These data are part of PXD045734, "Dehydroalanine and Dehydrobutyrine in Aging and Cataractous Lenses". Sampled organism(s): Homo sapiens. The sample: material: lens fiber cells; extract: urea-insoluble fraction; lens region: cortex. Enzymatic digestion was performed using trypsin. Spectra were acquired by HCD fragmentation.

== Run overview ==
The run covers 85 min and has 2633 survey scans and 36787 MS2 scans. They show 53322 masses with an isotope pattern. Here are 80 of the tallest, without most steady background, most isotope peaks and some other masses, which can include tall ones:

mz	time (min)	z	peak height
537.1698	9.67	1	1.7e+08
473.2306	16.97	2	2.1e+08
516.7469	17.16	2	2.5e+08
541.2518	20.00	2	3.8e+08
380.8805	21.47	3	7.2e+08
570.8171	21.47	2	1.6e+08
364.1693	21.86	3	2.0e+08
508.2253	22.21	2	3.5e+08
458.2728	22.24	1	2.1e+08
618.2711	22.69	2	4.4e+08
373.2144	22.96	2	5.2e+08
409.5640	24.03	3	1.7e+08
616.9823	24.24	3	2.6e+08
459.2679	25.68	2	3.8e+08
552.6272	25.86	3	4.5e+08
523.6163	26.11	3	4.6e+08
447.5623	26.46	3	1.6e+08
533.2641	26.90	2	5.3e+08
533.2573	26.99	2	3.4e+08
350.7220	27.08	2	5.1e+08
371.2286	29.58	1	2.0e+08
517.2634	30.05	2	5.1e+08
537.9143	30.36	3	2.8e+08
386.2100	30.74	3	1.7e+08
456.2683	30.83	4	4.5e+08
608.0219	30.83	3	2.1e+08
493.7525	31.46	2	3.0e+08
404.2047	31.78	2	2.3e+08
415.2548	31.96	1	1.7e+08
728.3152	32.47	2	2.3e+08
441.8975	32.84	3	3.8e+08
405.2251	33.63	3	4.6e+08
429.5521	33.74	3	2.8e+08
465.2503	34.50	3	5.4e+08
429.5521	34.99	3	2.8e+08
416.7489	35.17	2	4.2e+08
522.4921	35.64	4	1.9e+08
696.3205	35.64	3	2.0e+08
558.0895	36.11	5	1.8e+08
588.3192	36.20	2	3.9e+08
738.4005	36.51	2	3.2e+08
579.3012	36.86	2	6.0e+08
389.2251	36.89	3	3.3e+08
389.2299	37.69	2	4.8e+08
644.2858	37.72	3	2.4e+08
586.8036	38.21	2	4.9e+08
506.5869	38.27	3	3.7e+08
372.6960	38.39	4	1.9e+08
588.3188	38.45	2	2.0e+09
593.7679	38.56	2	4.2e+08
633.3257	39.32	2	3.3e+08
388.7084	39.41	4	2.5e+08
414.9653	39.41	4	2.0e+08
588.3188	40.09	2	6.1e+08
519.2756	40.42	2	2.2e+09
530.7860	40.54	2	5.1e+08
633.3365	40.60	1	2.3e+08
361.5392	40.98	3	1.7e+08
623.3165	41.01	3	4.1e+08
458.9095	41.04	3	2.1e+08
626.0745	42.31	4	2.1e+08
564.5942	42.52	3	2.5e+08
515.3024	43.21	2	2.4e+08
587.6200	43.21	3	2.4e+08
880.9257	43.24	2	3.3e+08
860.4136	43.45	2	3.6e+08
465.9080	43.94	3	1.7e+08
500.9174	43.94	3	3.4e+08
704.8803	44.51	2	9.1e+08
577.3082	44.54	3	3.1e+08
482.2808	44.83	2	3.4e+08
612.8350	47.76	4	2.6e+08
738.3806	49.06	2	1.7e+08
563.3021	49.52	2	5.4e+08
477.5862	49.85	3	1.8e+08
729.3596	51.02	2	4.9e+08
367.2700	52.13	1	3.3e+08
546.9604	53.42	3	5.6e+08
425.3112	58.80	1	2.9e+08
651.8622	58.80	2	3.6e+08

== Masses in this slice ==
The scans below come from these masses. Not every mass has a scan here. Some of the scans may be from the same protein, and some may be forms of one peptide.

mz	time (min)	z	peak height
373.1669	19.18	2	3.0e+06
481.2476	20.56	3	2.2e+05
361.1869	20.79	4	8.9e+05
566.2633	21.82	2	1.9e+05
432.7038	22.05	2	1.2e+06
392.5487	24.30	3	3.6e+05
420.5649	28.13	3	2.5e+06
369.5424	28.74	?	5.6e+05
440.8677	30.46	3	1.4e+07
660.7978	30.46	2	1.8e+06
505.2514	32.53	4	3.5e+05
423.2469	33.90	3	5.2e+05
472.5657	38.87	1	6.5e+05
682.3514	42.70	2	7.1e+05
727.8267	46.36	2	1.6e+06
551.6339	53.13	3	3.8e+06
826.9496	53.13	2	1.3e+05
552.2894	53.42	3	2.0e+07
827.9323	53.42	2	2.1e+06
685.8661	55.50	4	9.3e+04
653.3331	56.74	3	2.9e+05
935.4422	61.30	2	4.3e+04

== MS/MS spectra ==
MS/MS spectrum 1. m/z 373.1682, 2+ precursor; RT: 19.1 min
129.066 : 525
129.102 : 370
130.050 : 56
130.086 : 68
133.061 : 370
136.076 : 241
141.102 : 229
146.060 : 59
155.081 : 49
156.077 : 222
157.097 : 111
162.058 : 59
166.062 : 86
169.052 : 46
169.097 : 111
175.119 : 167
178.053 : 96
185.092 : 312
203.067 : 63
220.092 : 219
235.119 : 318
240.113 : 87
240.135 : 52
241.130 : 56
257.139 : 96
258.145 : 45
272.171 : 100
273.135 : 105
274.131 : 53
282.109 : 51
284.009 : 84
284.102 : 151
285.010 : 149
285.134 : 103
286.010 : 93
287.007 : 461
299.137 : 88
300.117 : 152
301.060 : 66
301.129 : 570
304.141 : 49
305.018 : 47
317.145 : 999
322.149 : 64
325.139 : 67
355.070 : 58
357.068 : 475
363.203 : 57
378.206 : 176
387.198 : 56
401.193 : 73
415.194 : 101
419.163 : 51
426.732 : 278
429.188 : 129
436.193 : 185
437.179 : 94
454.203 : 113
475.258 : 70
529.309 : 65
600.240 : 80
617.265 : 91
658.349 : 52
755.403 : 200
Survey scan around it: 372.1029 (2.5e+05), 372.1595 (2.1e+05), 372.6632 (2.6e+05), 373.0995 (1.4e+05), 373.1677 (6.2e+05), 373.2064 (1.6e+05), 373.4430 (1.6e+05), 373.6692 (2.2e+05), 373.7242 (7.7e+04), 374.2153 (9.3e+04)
Explained peaks: no assignments
Peptide candidates: unknown

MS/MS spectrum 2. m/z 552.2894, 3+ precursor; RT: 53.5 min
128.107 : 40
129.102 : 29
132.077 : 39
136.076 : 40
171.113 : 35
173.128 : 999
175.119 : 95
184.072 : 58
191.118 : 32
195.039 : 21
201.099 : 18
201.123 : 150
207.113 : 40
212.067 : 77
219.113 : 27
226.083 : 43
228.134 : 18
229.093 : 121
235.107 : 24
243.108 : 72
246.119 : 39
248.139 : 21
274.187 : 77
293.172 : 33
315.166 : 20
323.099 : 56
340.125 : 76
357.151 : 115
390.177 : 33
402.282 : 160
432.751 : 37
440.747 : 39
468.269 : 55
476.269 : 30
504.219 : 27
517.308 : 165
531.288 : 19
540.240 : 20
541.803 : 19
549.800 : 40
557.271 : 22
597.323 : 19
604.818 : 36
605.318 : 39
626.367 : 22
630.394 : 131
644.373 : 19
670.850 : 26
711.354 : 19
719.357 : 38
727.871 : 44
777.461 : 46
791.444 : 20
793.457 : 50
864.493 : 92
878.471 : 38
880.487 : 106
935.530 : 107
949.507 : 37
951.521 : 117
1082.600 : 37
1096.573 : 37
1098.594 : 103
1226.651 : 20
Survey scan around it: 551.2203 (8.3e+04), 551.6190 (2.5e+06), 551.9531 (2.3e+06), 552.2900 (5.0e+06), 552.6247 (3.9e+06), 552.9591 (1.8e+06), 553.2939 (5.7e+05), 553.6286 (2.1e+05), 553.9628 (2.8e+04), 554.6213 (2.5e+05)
Explained peaks: {"y1": 175.119, "y2": 274.187, "y3": 402.282, "y7^2": 432.751, "y8^2": 468.269, "y4": 517.308, "y9^2": 541.803, "y10-NH3^2": 597.323, "y5": 630.394, "y6": 777.461, "y7": 864.493, "y8": 935.530, "y9": 1082.600}
Peptide candidates:
#1 TLN[+0.9840]N[+0.9840]QFASFIDKVR [35%]
#2 TLN[+0.9840]NQ[+0.9840]FASFIDKVR [30%]
#3 TLNN[+0.9840]Q[+0.9840]FASFIDKVR [25%]
Localization is not certain.
Source protein: Keratin, type II cytoskeletal 78 (KRT78, Q8N1N4) (or a close relative), a common contaminant

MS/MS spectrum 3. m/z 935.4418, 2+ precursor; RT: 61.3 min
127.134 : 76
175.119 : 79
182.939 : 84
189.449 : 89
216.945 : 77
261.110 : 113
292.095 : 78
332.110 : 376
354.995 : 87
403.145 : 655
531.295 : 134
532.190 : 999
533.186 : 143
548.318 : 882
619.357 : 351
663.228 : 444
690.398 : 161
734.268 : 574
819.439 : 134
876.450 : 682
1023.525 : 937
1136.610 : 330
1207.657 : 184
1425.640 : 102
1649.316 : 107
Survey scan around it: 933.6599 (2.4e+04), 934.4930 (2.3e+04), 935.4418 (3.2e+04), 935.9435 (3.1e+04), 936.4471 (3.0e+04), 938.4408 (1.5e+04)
Explained peaks: {"y1": 175.119, "b3": 332.110, "b4": 403.145, "y4-NH3": 531.295, "b5": 532.190, "y4": 548.318, "y5": 619.357, "b6": 663.228, "y6": 690.398, "b7": 734.268, "y7": 819.439, "y8": 876.450, "y9": 1023.525, "y10": 1136.610, "y11": 1207.657}
Peptide candidates:
#1 [+42.0106]-SSDAEMAIFGEAAPYLR [99%]
Source protein: Myosin-13 (MYH13, Q9UKX3)

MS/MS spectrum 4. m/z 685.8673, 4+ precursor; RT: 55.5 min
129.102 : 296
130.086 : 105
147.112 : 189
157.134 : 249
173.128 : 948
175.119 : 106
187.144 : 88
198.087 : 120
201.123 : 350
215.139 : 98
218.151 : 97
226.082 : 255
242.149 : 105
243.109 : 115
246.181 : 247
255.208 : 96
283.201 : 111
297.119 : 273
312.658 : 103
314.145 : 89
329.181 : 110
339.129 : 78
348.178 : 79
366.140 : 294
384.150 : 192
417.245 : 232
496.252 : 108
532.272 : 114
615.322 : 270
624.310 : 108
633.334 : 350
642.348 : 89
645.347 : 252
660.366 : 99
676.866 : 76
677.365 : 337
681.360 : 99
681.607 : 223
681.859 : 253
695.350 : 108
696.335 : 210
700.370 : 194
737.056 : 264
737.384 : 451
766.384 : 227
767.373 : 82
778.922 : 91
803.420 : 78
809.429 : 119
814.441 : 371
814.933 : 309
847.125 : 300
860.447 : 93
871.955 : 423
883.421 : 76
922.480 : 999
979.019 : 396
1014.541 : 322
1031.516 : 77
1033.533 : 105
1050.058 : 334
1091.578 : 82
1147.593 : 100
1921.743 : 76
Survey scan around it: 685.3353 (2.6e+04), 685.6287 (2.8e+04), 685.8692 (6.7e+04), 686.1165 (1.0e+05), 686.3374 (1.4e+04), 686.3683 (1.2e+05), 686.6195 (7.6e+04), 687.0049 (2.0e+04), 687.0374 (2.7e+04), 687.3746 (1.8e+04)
Explained peaks: {"y1-H2O": 129.102, "y1-NH3": 130.086, "y1": 147.112, "internal IT-CO": 187.144, "y2-NH3": 201.123, "internal IT": 215.139, "y2": 218.151, "b2-NH3": 226.082, "internal LQ": 242.149, "b2": 243.109, "b3-NH3": 297.119, "b3": 314.145, "y3-NH3": 329.181, "b4-NH3": 384.150, "y4": 417.245, "b5-H2O": 496.252, "y5": 532.272, "y17^3": 615.322, "b6-H2O": 624.310, "y6": 660.366, "precursor-H2O^4": 681.360, "precursor-NH3^4": 681.607, "precursor-NH3^4 iso1": 681.859, "b7-H2O": 695.350, "b7-NH3": 696.335, "y20^3": 700.370, "b21^3": 737.056, "b21^3 iso1": 737.384, "b8-H2O": 766.384, "b8-NH3": 767.373, "y14^2": 778.922, "y15^2": 814.441, "y16^2": 871.955, "b17-H2O^2": 883.421, "y17^2": 922.480, "y18^2": 979.019, "y19^2": 1014.541, "y20^2": 1050.058}
Peptide candidates:
#1 QNASLQAAITDAEQRGELALKDAQAK [99%]
Source protein: Keratin, type II cytoskeletal 78 (KRT78, Q8N1N4) (or a close relative), a common contaminant

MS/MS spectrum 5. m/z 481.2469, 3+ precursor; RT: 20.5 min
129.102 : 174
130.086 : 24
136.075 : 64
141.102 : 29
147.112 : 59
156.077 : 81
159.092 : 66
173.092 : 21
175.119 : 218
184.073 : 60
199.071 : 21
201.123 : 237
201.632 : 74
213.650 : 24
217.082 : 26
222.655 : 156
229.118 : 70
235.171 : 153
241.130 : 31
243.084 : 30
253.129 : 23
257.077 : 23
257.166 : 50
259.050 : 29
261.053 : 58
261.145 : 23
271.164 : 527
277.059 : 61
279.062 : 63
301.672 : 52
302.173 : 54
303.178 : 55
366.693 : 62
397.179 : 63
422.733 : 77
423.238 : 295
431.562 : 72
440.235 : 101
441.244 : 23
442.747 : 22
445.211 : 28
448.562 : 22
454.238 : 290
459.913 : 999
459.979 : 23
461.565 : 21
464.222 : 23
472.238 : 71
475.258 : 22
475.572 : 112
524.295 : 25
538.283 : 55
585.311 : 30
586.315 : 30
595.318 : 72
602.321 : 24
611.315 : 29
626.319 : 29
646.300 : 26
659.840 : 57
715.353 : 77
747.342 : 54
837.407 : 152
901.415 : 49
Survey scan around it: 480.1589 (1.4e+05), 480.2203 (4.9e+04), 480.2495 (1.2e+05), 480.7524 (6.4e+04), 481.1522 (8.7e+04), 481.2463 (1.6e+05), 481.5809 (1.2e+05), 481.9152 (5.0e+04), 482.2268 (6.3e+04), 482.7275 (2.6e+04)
Explained peaks: {"immonium W": 159.092, "y1": 175.119, "b3^2": 213.650, "b4^2": 271.164, "y2": 303.178, "y3": 440.235, "precursor-CH4SO^3": 459.913, "precursor-NH3^3": 475.572, "b4-NH3": 524.295, "y4": 626.319, "y6-CH4SO": 837.407, "y6": 901.415}
Peptide candidates:
#1 RIRDM[+15.9949]QWHQR [99%]
Source protein: Beta-crystallin B2 (CRYBB2, P43320)

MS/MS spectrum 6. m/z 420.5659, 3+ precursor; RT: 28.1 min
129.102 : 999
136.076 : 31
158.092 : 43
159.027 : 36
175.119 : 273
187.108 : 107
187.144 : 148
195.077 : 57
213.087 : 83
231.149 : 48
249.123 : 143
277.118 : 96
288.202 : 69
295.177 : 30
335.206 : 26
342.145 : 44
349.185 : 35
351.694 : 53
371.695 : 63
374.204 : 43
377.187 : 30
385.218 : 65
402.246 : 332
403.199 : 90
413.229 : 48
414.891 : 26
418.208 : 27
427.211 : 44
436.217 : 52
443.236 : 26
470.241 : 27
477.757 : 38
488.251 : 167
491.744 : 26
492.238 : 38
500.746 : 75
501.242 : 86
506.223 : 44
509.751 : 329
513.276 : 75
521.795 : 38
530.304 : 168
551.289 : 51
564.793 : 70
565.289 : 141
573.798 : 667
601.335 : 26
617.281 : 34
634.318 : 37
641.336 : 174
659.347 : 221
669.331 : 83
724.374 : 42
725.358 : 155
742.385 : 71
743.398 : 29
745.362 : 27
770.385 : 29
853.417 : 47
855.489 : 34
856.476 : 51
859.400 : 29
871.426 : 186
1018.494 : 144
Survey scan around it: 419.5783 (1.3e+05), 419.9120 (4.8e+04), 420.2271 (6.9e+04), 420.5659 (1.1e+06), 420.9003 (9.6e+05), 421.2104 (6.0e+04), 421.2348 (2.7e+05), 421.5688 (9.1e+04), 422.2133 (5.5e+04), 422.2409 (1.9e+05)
Explained peaks: {"y1-NH3": 158.092, "y1": 175.119, "y2": 288.202, "y3-NH3": 385.218, "y3": 402.246, "precursor-NH3^3": 414.891, "y8-H2O^2": 500.746, "y8-NH3^2": 501.242, "y8^2": 509.751, "y6-NH3": 743.398, "b6": 745.362, "y8": 1018.494}
Peptide candidates:
#1 KLEEM[+57.0215]GLNLR [35%]
#2 KLE[+57.0215]EMGLNLR [20%]
#3 KLEE[+57.0215]MGLNLR [20%]
Localization is not certain.
Source protein: Rab11 family-interacting protein 1 (RAB11FIP1, Q6WKZ4), if the peptide is right

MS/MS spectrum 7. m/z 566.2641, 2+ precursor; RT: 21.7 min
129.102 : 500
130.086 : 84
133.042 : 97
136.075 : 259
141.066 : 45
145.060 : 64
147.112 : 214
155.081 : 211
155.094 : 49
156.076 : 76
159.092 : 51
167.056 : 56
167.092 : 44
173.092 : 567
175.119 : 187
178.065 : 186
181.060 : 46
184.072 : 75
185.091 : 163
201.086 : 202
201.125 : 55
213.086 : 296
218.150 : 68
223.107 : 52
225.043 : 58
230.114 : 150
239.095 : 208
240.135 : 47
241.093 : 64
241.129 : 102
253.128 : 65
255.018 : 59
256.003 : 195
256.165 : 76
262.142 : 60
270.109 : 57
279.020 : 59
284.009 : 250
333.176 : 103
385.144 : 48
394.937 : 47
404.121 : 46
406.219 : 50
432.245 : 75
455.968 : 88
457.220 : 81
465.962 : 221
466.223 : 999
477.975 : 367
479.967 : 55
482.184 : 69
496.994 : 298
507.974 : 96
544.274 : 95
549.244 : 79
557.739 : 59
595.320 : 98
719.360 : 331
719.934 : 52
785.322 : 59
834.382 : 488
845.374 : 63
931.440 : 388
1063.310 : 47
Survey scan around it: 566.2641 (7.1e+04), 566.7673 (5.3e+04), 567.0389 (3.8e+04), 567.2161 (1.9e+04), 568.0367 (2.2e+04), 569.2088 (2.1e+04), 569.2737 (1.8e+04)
Explained peaks: {"y1-H2O": 129.102, "y1-NH3": 130.086, "y1": 147.112, "a2": 173.092, "b2": 201.086, "y2": 262.142, "internal PDG": 270.109, "y3": 333.176, "y4": 432.245, "y9-H2O^2": 457.220, "y9^2": 466.223, "precursor-NH3^2": 557.739, "y7": 719.360, "y8": 834.382, "y9": 931.440}
Peptide candidates:
#1 AEPDGTEVADK [99%]
Source protein: Myosin-13 (MYH13, Q9UKX3) (or a close relative)

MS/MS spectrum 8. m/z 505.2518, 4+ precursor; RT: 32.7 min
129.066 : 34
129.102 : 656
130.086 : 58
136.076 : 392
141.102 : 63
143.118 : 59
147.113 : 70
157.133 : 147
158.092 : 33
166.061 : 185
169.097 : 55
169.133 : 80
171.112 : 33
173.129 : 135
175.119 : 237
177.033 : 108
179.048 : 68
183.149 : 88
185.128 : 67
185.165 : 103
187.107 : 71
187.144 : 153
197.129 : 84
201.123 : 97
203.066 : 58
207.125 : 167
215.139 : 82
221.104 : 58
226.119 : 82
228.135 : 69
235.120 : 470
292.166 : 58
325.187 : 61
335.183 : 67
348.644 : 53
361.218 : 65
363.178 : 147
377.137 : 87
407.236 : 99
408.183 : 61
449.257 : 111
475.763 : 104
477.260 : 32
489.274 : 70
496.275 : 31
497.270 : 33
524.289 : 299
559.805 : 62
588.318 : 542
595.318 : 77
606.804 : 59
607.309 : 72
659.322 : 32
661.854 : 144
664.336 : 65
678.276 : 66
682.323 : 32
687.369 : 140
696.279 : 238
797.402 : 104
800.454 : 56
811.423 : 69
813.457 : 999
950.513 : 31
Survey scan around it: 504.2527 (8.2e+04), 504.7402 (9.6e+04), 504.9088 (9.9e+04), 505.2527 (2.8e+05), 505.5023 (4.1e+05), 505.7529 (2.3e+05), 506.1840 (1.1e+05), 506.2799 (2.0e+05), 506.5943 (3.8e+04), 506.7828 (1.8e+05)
Explained peaks: {"internal GA": 129.066, "immonium Y": 136.076, "internal AP-CO": 141.102, "y1-NH3": 158.092, "internal AP": 169.097, "y1": 175.119, "internal SV": 187.107, "internal DS": 203.066, "internal PH-CO": 207.125, "internal PQ": 226.119, "internal QV": 228.135, "internal PH": 235.120, "b2": 292.166, "internal PQV": 325.187, "b6^2": 348.644, "y3": 361.218, "internal HPQ": 363.178, "y7^2": 407.236, "y8^2": 475.763, "y4": 489.274, "y9^2": 524.289, "y10^2": 559.805, "y11^2": 588.318, "y12^2": 661.854, "b6-H2O": 678.276, "b6": 696.279, "y15-H2O^2": 797.402, "y7": 813.457, "y8": 950.513}
Peptide candidates:
#1 YKDSSDFGAPHPQVQSVR [99%]
Source protein: Beta-crystallin B2 (CRYBB2, P43320)

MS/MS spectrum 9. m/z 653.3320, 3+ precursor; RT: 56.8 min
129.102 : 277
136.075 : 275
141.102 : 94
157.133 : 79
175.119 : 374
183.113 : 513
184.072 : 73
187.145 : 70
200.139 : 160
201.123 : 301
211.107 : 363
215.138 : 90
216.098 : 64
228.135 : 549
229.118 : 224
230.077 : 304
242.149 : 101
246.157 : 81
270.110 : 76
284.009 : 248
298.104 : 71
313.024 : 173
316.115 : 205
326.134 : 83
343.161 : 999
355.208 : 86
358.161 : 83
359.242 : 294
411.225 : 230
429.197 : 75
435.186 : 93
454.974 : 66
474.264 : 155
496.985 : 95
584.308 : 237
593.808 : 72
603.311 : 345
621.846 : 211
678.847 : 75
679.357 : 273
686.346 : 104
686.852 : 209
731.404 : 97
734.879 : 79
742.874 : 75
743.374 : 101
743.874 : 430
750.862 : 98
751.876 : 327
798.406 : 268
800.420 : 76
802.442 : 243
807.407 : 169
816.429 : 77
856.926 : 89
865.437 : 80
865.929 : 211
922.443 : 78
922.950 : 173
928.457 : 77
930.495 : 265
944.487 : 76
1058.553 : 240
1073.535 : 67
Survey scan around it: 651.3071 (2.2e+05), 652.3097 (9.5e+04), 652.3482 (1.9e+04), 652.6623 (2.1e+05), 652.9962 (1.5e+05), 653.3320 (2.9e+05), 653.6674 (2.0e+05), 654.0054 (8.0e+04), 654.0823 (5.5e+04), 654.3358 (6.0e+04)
Explained peaks: no assignments
Peptide candidates: unknown

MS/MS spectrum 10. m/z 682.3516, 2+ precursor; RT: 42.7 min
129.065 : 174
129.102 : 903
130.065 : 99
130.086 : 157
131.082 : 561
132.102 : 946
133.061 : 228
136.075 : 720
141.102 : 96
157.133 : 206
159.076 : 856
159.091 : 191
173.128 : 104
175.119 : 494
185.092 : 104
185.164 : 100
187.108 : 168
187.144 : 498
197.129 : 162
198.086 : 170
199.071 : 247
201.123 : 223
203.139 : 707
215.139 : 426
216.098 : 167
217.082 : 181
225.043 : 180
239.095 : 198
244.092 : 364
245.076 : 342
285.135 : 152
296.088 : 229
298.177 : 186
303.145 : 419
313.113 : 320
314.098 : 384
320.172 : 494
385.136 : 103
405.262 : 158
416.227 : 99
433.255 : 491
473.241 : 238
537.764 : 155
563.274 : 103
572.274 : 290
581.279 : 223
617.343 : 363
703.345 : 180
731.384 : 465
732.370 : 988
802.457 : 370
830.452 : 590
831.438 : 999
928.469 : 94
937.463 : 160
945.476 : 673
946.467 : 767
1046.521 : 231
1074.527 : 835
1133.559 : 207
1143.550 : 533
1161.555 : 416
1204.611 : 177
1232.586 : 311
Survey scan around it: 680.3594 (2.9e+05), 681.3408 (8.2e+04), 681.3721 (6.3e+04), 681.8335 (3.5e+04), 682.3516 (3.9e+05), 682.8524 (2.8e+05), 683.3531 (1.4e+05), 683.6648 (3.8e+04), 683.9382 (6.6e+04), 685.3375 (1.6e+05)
Explained peaks: {"y1": 132.102, "y2": 203.139, "b4": 473.241, "b10^2": 537.764, "b11-H2O^2": 572.274, "b11^2": 581.279, "b6": 703.345, "b10": 1074.527, "a11": 1133.559, "b11-H2O": 1143.550, "b11": 1161.555, "b12": 1232.586}
Peptide candidates:
#1 EKSQMVGISNSAL [60%]
Source protein: Leucine-rich repeat-containing protein 71 (LRRC71, Q8N4P6), if the peptide is right

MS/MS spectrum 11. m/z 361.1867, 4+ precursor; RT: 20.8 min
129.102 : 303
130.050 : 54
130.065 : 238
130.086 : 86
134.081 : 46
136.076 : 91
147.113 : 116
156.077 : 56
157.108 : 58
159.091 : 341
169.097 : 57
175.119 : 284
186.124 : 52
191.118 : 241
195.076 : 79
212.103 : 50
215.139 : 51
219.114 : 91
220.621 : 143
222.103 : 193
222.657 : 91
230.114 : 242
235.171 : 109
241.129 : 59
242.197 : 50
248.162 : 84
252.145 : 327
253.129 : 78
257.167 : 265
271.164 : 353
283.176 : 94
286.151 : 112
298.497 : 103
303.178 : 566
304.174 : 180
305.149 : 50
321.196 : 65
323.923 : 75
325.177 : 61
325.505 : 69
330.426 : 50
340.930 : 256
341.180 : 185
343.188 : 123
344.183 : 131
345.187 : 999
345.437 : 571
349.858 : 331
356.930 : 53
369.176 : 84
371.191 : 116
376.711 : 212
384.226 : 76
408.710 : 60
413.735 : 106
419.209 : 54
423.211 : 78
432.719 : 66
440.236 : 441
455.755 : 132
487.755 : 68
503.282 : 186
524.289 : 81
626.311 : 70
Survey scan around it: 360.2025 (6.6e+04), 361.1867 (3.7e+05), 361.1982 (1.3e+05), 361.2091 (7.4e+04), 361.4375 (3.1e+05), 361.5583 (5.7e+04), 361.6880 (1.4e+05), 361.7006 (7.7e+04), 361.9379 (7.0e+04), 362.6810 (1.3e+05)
The same neutral mass as scan 5, in a different charge state and at about the same time. The peaks in common include scan 5's b4^2, y1, y2, y3 and y4.
Explained peaks: {"y1-H2O": 157.108, "immonium W": 159.091, "y1": 175.119, "y3^2": 220.621, "a2": 242.197, "b4^2": 271.164, "y2-NH3": 286.151, "y2": 303.178, "y4-NH3^2": 305.149, "precursor-CH4SO^4": 345.187, "precursor-CH4SO^4 iso1": 345.437, "precursor-NH3^4": 356.930, "y5-NH3^2": 369.176, "b6^2": 408.710, "b9^3": 423.211, "y3": 440.236, "b4-NH3": 524.289, "y4": 626.311}
Peptide candidates:
#1 RIRDM[+15.9949]QWHQR [99%]
Source protein: Beta-crystallin B2 (CRYBB2, P43320)

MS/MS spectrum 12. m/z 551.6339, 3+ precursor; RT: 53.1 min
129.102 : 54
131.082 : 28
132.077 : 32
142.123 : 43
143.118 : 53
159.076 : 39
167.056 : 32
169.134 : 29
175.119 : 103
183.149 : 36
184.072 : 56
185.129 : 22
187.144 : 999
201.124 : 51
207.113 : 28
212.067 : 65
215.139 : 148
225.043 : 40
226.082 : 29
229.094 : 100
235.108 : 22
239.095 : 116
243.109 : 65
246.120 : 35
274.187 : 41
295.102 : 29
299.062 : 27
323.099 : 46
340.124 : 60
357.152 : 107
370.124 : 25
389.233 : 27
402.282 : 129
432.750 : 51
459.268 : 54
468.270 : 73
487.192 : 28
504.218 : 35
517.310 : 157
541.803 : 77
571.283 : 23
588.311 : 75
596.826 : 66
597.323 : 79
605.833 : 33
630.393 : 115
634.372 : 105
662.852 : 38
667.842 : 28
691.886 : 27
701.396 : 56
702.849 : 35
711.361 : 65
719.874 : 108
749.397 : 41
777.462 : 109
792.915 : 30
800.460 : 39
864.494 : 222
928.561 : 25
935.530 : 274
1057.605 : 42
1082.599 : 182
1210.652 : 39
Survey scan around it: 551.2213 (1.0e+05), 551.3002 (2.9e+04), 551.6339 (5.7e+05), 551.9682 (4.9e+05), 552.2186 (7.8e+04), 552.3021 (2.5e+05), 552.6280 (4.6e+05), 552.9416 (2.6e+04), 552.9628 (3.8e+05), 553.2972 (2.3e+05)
Explained peaks: {"internal AS-CO": 131.082, "internal AS": 159.076, "y1": 175.119, "a2": 187.144, "internal SF-CO": 207.113, "b2": 215.139, "internal NN": 229.094, "internal SF": 235.108, "internal NQ": 243.109, "y2": 274.187, "internal NNQ": 357.152, "y6^2": 389.233, "y3": 402.282, "y7^2": 432.750, "y8-H2O^2": 459.268, "y8^2": 468.270, "internal NNQF": 504.218, "y4": 517.310, "y9^2": 541.803, "b5": 571.283, "y10-H2O^2": 596.826, "y10-NH3^2": 597.323, "y10^2": 605.833, "y5": 630.393, "y11^2": 662.852, "y12-NH3^2": 711.361, "y12^2": 719.874, "y6": 777.462, "y7": 864.494, "y8": 935.530, "y9": 1082.599, "y10": 1210.652}
Peptide candidates:
#1 TLNNQFASFIDKVR [99%]
Source protein: Keratin, type II cytoskeletal 78 (KRT78, Q8N1N4) (or a close relative), a common contaminant

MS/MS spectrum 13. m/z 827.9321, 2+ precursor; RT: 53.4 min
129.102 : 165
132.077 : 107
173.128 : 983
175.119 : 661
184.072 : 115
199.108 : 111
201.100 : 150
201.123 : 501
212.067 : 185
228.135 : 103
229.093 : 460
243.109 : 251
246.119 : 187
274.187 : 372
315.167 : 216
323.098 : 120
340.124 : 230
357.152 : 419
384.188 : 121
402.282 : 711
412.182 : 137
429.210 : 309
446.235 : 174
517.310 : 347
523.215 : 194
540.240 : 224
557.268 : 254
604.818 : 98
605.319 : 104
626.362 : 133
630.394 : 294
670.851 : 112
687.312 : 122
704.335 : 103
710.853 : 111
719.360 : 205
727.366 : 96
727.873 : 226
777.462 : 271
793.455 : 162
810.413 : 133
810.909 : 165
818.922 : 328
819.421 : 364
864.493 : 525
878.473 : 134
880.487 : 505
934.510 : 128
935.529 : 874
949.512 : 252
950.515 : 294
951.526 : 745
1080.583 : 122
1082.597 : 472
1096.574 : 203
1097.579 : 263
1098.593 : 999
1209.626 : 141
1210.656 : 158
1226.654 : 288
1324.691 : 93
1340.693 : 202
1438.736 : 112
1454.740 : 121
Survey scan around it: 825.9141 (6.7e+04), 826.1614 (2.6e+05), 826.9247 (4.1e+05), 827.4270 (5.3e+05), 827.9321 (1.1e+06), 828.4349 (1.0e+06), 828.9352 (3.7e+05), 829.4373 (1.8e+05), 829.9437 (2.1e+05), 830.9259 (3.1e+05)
Explained peaks: {"y1": 175.119, "y2": 274.187, "y3": 402.282, "y4": 517.310, "y5": 630.394, "y6": 777.462, "precursor-NH3^2": 818.922, "precursor-NH3^2 iso1": 819.421, "y7": 864.493, "y8": 935.529, "y9": 1082.597, "y10": 1210.656, "y11": 1324.691}
Peptide candidates:
#1 TLN[+0.9840]NQFASFIDKVR picked at isotope +1 [60%]
#2 TLN[+0.9840]N[+0.9840]QFASFIDKVR [20%]
#3 TLNN[+0.9840]QFASFIDKVR picked at isotope +1 [5%]
A deamidated peptide is hard to tell from a heavier isotope of the unmodified one.
Source protein: Keratin, type II cytoskeletal 78 (KRT78, Q8N1N4) (or a close relative), a common contaminant

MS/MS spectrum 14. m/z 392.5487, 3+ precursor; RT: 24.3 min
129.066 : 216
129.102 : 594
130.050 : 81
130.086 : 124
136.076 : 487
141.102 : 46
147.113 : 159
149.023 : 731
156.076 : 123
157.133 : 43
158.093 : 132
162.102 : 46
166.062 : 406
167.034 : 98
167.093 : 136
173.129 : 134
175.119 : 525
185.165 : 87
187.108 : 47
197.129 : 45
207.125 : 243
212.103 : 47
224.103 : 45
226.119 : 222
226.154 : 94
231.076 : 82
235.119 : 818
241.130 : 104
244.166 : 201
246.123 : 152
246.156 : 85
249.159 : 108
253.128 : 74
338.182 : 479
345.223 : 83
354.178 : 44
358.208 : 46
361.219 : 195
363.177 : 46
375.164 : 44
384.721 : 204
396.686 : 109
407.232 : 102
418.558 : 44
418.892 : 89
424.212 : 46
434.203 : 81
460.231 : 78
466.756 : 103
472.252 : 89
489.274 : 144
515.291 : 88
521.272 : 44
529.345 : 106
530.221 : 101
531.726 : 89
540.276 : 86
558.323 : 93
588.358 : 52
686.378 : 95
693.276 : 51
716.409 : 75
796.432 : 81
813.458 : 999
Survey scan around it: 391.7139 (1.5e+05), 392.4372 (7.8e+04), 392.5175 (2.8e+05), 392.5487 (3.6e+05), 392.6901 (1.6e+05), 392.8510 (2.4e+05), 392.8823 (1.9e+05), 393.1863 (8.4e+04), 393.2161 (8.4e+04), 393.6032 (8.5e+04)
Relative to scan 8, the neutral mass is about 842.35 Da lighter. Shared peaks include scan 8's y1, y3, y4, y7 and y7^2.
Explained peaks: {"b2": 129.066, "y1-NH3": 158.093, "y1": 175.119, "b3": 226.119, "y3": 361.219, "b4": 363.177, "y7^2": 407.232, "b5": 460.231, "y8-H2O^2": 466.756, "y4-NH3": 472.252, "y4": 489.274, "internal PQVQS": 540.276, "y6": 716.409, "y7-NH3": 796.432, "y7": 813.458}
Peptide candidates:
#1 GAPHPQVQSVR [99%]
Source protein: Beta-crystallin B2 (CRYBB2, P43320)

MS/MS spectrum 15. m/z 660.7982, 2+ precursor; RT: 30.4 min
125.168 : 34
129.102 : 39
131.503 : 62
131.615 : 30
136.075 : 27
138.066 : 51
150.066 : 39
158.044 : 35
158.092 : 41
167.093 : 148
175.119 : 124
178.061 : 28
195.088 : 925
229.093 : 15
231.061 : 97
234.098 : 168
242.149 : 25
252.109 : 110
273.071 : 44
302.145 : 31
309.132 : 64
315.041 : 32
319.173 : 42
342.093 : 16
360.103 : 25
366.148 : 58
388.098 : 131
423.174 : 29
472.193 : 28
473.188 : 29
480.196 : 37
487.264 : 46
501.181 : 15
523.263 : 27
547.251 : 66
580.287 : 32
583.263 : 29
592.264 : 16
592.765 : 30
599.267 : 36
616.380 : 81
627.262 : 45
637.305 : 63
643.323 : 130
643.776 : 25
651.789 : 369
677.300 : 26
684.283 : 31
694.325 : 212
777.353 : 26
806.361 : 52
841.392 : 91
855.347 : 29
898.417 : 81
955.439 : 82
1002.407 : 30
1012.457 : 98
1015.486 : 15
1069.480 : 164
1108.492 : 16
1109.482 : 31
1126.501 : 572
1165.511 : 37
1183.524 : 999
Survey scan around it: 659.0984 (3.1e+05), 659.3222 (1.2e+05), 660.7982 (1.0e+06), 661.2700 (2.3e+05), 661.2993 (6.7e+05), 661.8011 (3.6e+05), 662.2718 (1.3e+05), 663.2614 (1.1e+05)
Explained peaks: {"y1-NH3": 158.092, "a2": 167.093, "y1": 175.119, "b2": 195.088, "internal GGGG": 229.093, "b3-H2O": 234.098, "b3": 252.109, "y3-NH3": 302.145, "b4": 309.132, "y3": 319.173, "b5": 366.148, "b6": 423.174, "b7": 480.196, "y5": 523.263, "y6": 580.287, "y15-H2O^2": 583.263, "y15^2": 592.264, "a8": 599.267, "b8": 627.262, "y7": 637.305, "precursor-H2O^2": 651.789, "y8-NH3": 677.300, "b9": 684.283, "y8": 694.325, "y9": 841.392, "b12": 855.347, "y10": 898.417, "y11": 955.439, "b13": 1002.407, "y12": 1012.457, "y13": 1069.480, "y14-H2O": 1108.492, "y14-NH3": 1109.482, "y14": 1126.501, "y15-H2O": 1165.511, "y15": 1183.524}
Peptide candidates:
#1 HGGGGGGFGGGGFGSR [99%]
Source protein: Keratin, type II cytoskeletal 2 epidermal (KRT2, P35908) (or a close relative), a common contaminant

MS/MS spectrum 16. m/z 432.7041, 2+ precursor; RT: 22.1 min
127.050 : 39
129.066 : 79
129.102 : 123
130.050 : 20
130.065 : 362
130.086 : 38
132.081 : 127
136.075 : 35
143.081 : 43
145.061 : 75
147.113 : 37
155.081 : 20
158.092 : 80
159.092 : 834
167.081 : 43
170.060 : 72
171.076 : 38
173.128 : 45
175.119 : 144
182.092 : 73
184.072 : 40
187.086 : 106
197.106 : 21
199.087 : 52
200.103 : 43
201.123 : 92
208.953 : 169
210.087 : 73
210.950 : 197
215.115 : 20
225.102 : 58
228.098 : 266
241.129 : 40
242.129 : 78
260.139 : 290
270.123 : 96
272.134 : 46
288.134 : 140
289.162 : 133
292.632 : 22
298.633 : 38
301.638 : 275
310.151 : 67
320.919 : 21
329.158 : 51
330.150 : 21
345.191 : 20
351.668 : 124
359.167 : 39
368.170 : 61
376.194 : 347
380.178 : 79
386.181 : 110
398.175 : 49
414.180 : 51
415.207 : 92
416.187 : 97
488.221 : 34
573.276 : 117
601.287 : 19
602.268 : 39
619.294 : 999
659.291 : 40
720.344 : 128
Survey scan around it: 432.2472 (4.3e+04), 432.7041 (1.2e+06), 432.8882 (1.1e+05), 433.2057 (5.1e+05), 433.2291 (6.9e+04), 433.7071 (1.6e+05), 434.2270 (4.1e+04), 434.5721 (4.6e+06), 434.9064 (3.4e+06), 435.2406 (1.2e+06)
Explained peaks: {"b2-H2O": 127.050, "b2": 145.061, "y1-NH3": 158.092, "immonium W": 159.092, "y1": 175.119, "y2-NH3": 215.115, "b3-H2O": 228.098, "internal TW-CO": 260.139, "internal TW-H2O": 270.123, "y3-NH3": 272.134, "internal TW": 288.134, "y3": 289.162, "y6-NH3^2": 301.638, "y6^2": 310.151, "y7-H2O^2": 351.668, "y4-NH3": 359.167, "y4": 376.194, "b4-H2O": 414.180, "y5-H2O": 415.207, "y5-NH3": 416.187, "y6-H2O": 601.287, "y6-NH3": 602.268, "y6": 619.294, "y7": 720.344}
Peptide candidates:
#1 GSTWGSGGR [99%]
Source protein: Keratin, type II cytoskeletal 78 (KRT78, Q8N1N4) (or a close relative), a common contaminant

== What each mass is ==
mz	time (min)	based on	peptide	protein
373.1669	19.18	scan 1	not assigned	-
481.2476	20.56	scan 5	RIRDM[+15.9949]QWHQR	CRYBB2
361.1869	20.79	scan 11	RIRDM[+15.9949]QWHQR	CRYBB2
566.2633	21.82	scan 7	AEPDGTEVADK	MYH13 (or a close relative)
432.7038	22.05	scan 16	GSTWGSGGR	KRT78 (or a close relative), a contaminant
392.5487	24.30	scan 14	GAPHPQVQSVR	CRYBB2
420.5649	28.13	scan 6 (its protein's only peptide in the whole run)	KLEEM[+57.0215]GLNLR (only a guess)	RAB11FIP1, if the peptide is right (rests on one peptide)
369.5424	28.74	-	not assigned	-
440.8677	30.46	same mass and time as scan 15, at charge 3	HGGGGGGFGGGGFGSR	KRT2 (or a close relative), a contaminant
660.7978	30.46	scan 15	HGGGGGGFGGGGFGSR	KRT2 (or a close relative), a contaminant
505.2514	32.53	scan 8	YKDSSDFGAPHPQVQSVR	CRYBB2
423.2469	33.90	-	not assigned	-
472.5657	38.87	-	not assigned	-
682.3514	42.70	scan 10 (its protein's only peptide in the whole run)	EKSQMVGISNSAL (uncertain)	LRRC71, if the peptide is right (rests on one peptide)
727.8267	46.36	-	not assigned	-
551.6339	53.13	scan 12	TLNNQFASFIDKVR	KRT78 (or a close relative), a contaminant
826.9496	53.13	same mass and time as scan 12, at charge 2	TLNNQFASFIDKVR	KRT78 (or a close relative), a contaminant
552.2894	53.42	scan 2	TLN[+0.9840]N[+0.9840]QFASFIDKVR (site uncertain)	KRT78 (or a close relative), a contaminant
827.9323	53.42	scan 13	TLN[+0.9840]NQFASFIDKVR picked at isotope +1 (uncertain)	KRT78 (or a close relative), a contaminant
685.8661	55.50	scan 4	QNASLQAAITDAEQRGELALKDAQAK	KRT78 (or a close relative), a contaminant
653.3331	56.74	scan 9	not assigned	-
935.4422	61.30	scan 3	[+42.0106]-SSDAEMAIFGEAAPYLR	MYH13

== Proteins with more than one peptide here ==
- Scans 2, 4, 12, 13 and 16: 3 peptides of Keratin, type II cytoskeletal 78 (KRT78, Q8N1N4), a common contaminant. These scans cover residues 53-61, 117-130 and 349-374 of its 520 residues.
- Scans 3 and 7: 2 peptides of Myosin-13 (MYH13, Q9UKX3). These scans cover residues 2-18 and 375-385 of its 1938 residues. 1 of the peptides could also come from a close relative.
- Scans 5, 8, 11 and 14: 3 peptides of Beta-crystallin B2 (CRYBB2, P43320). These scans cover residues 171-198 of its 205 residues.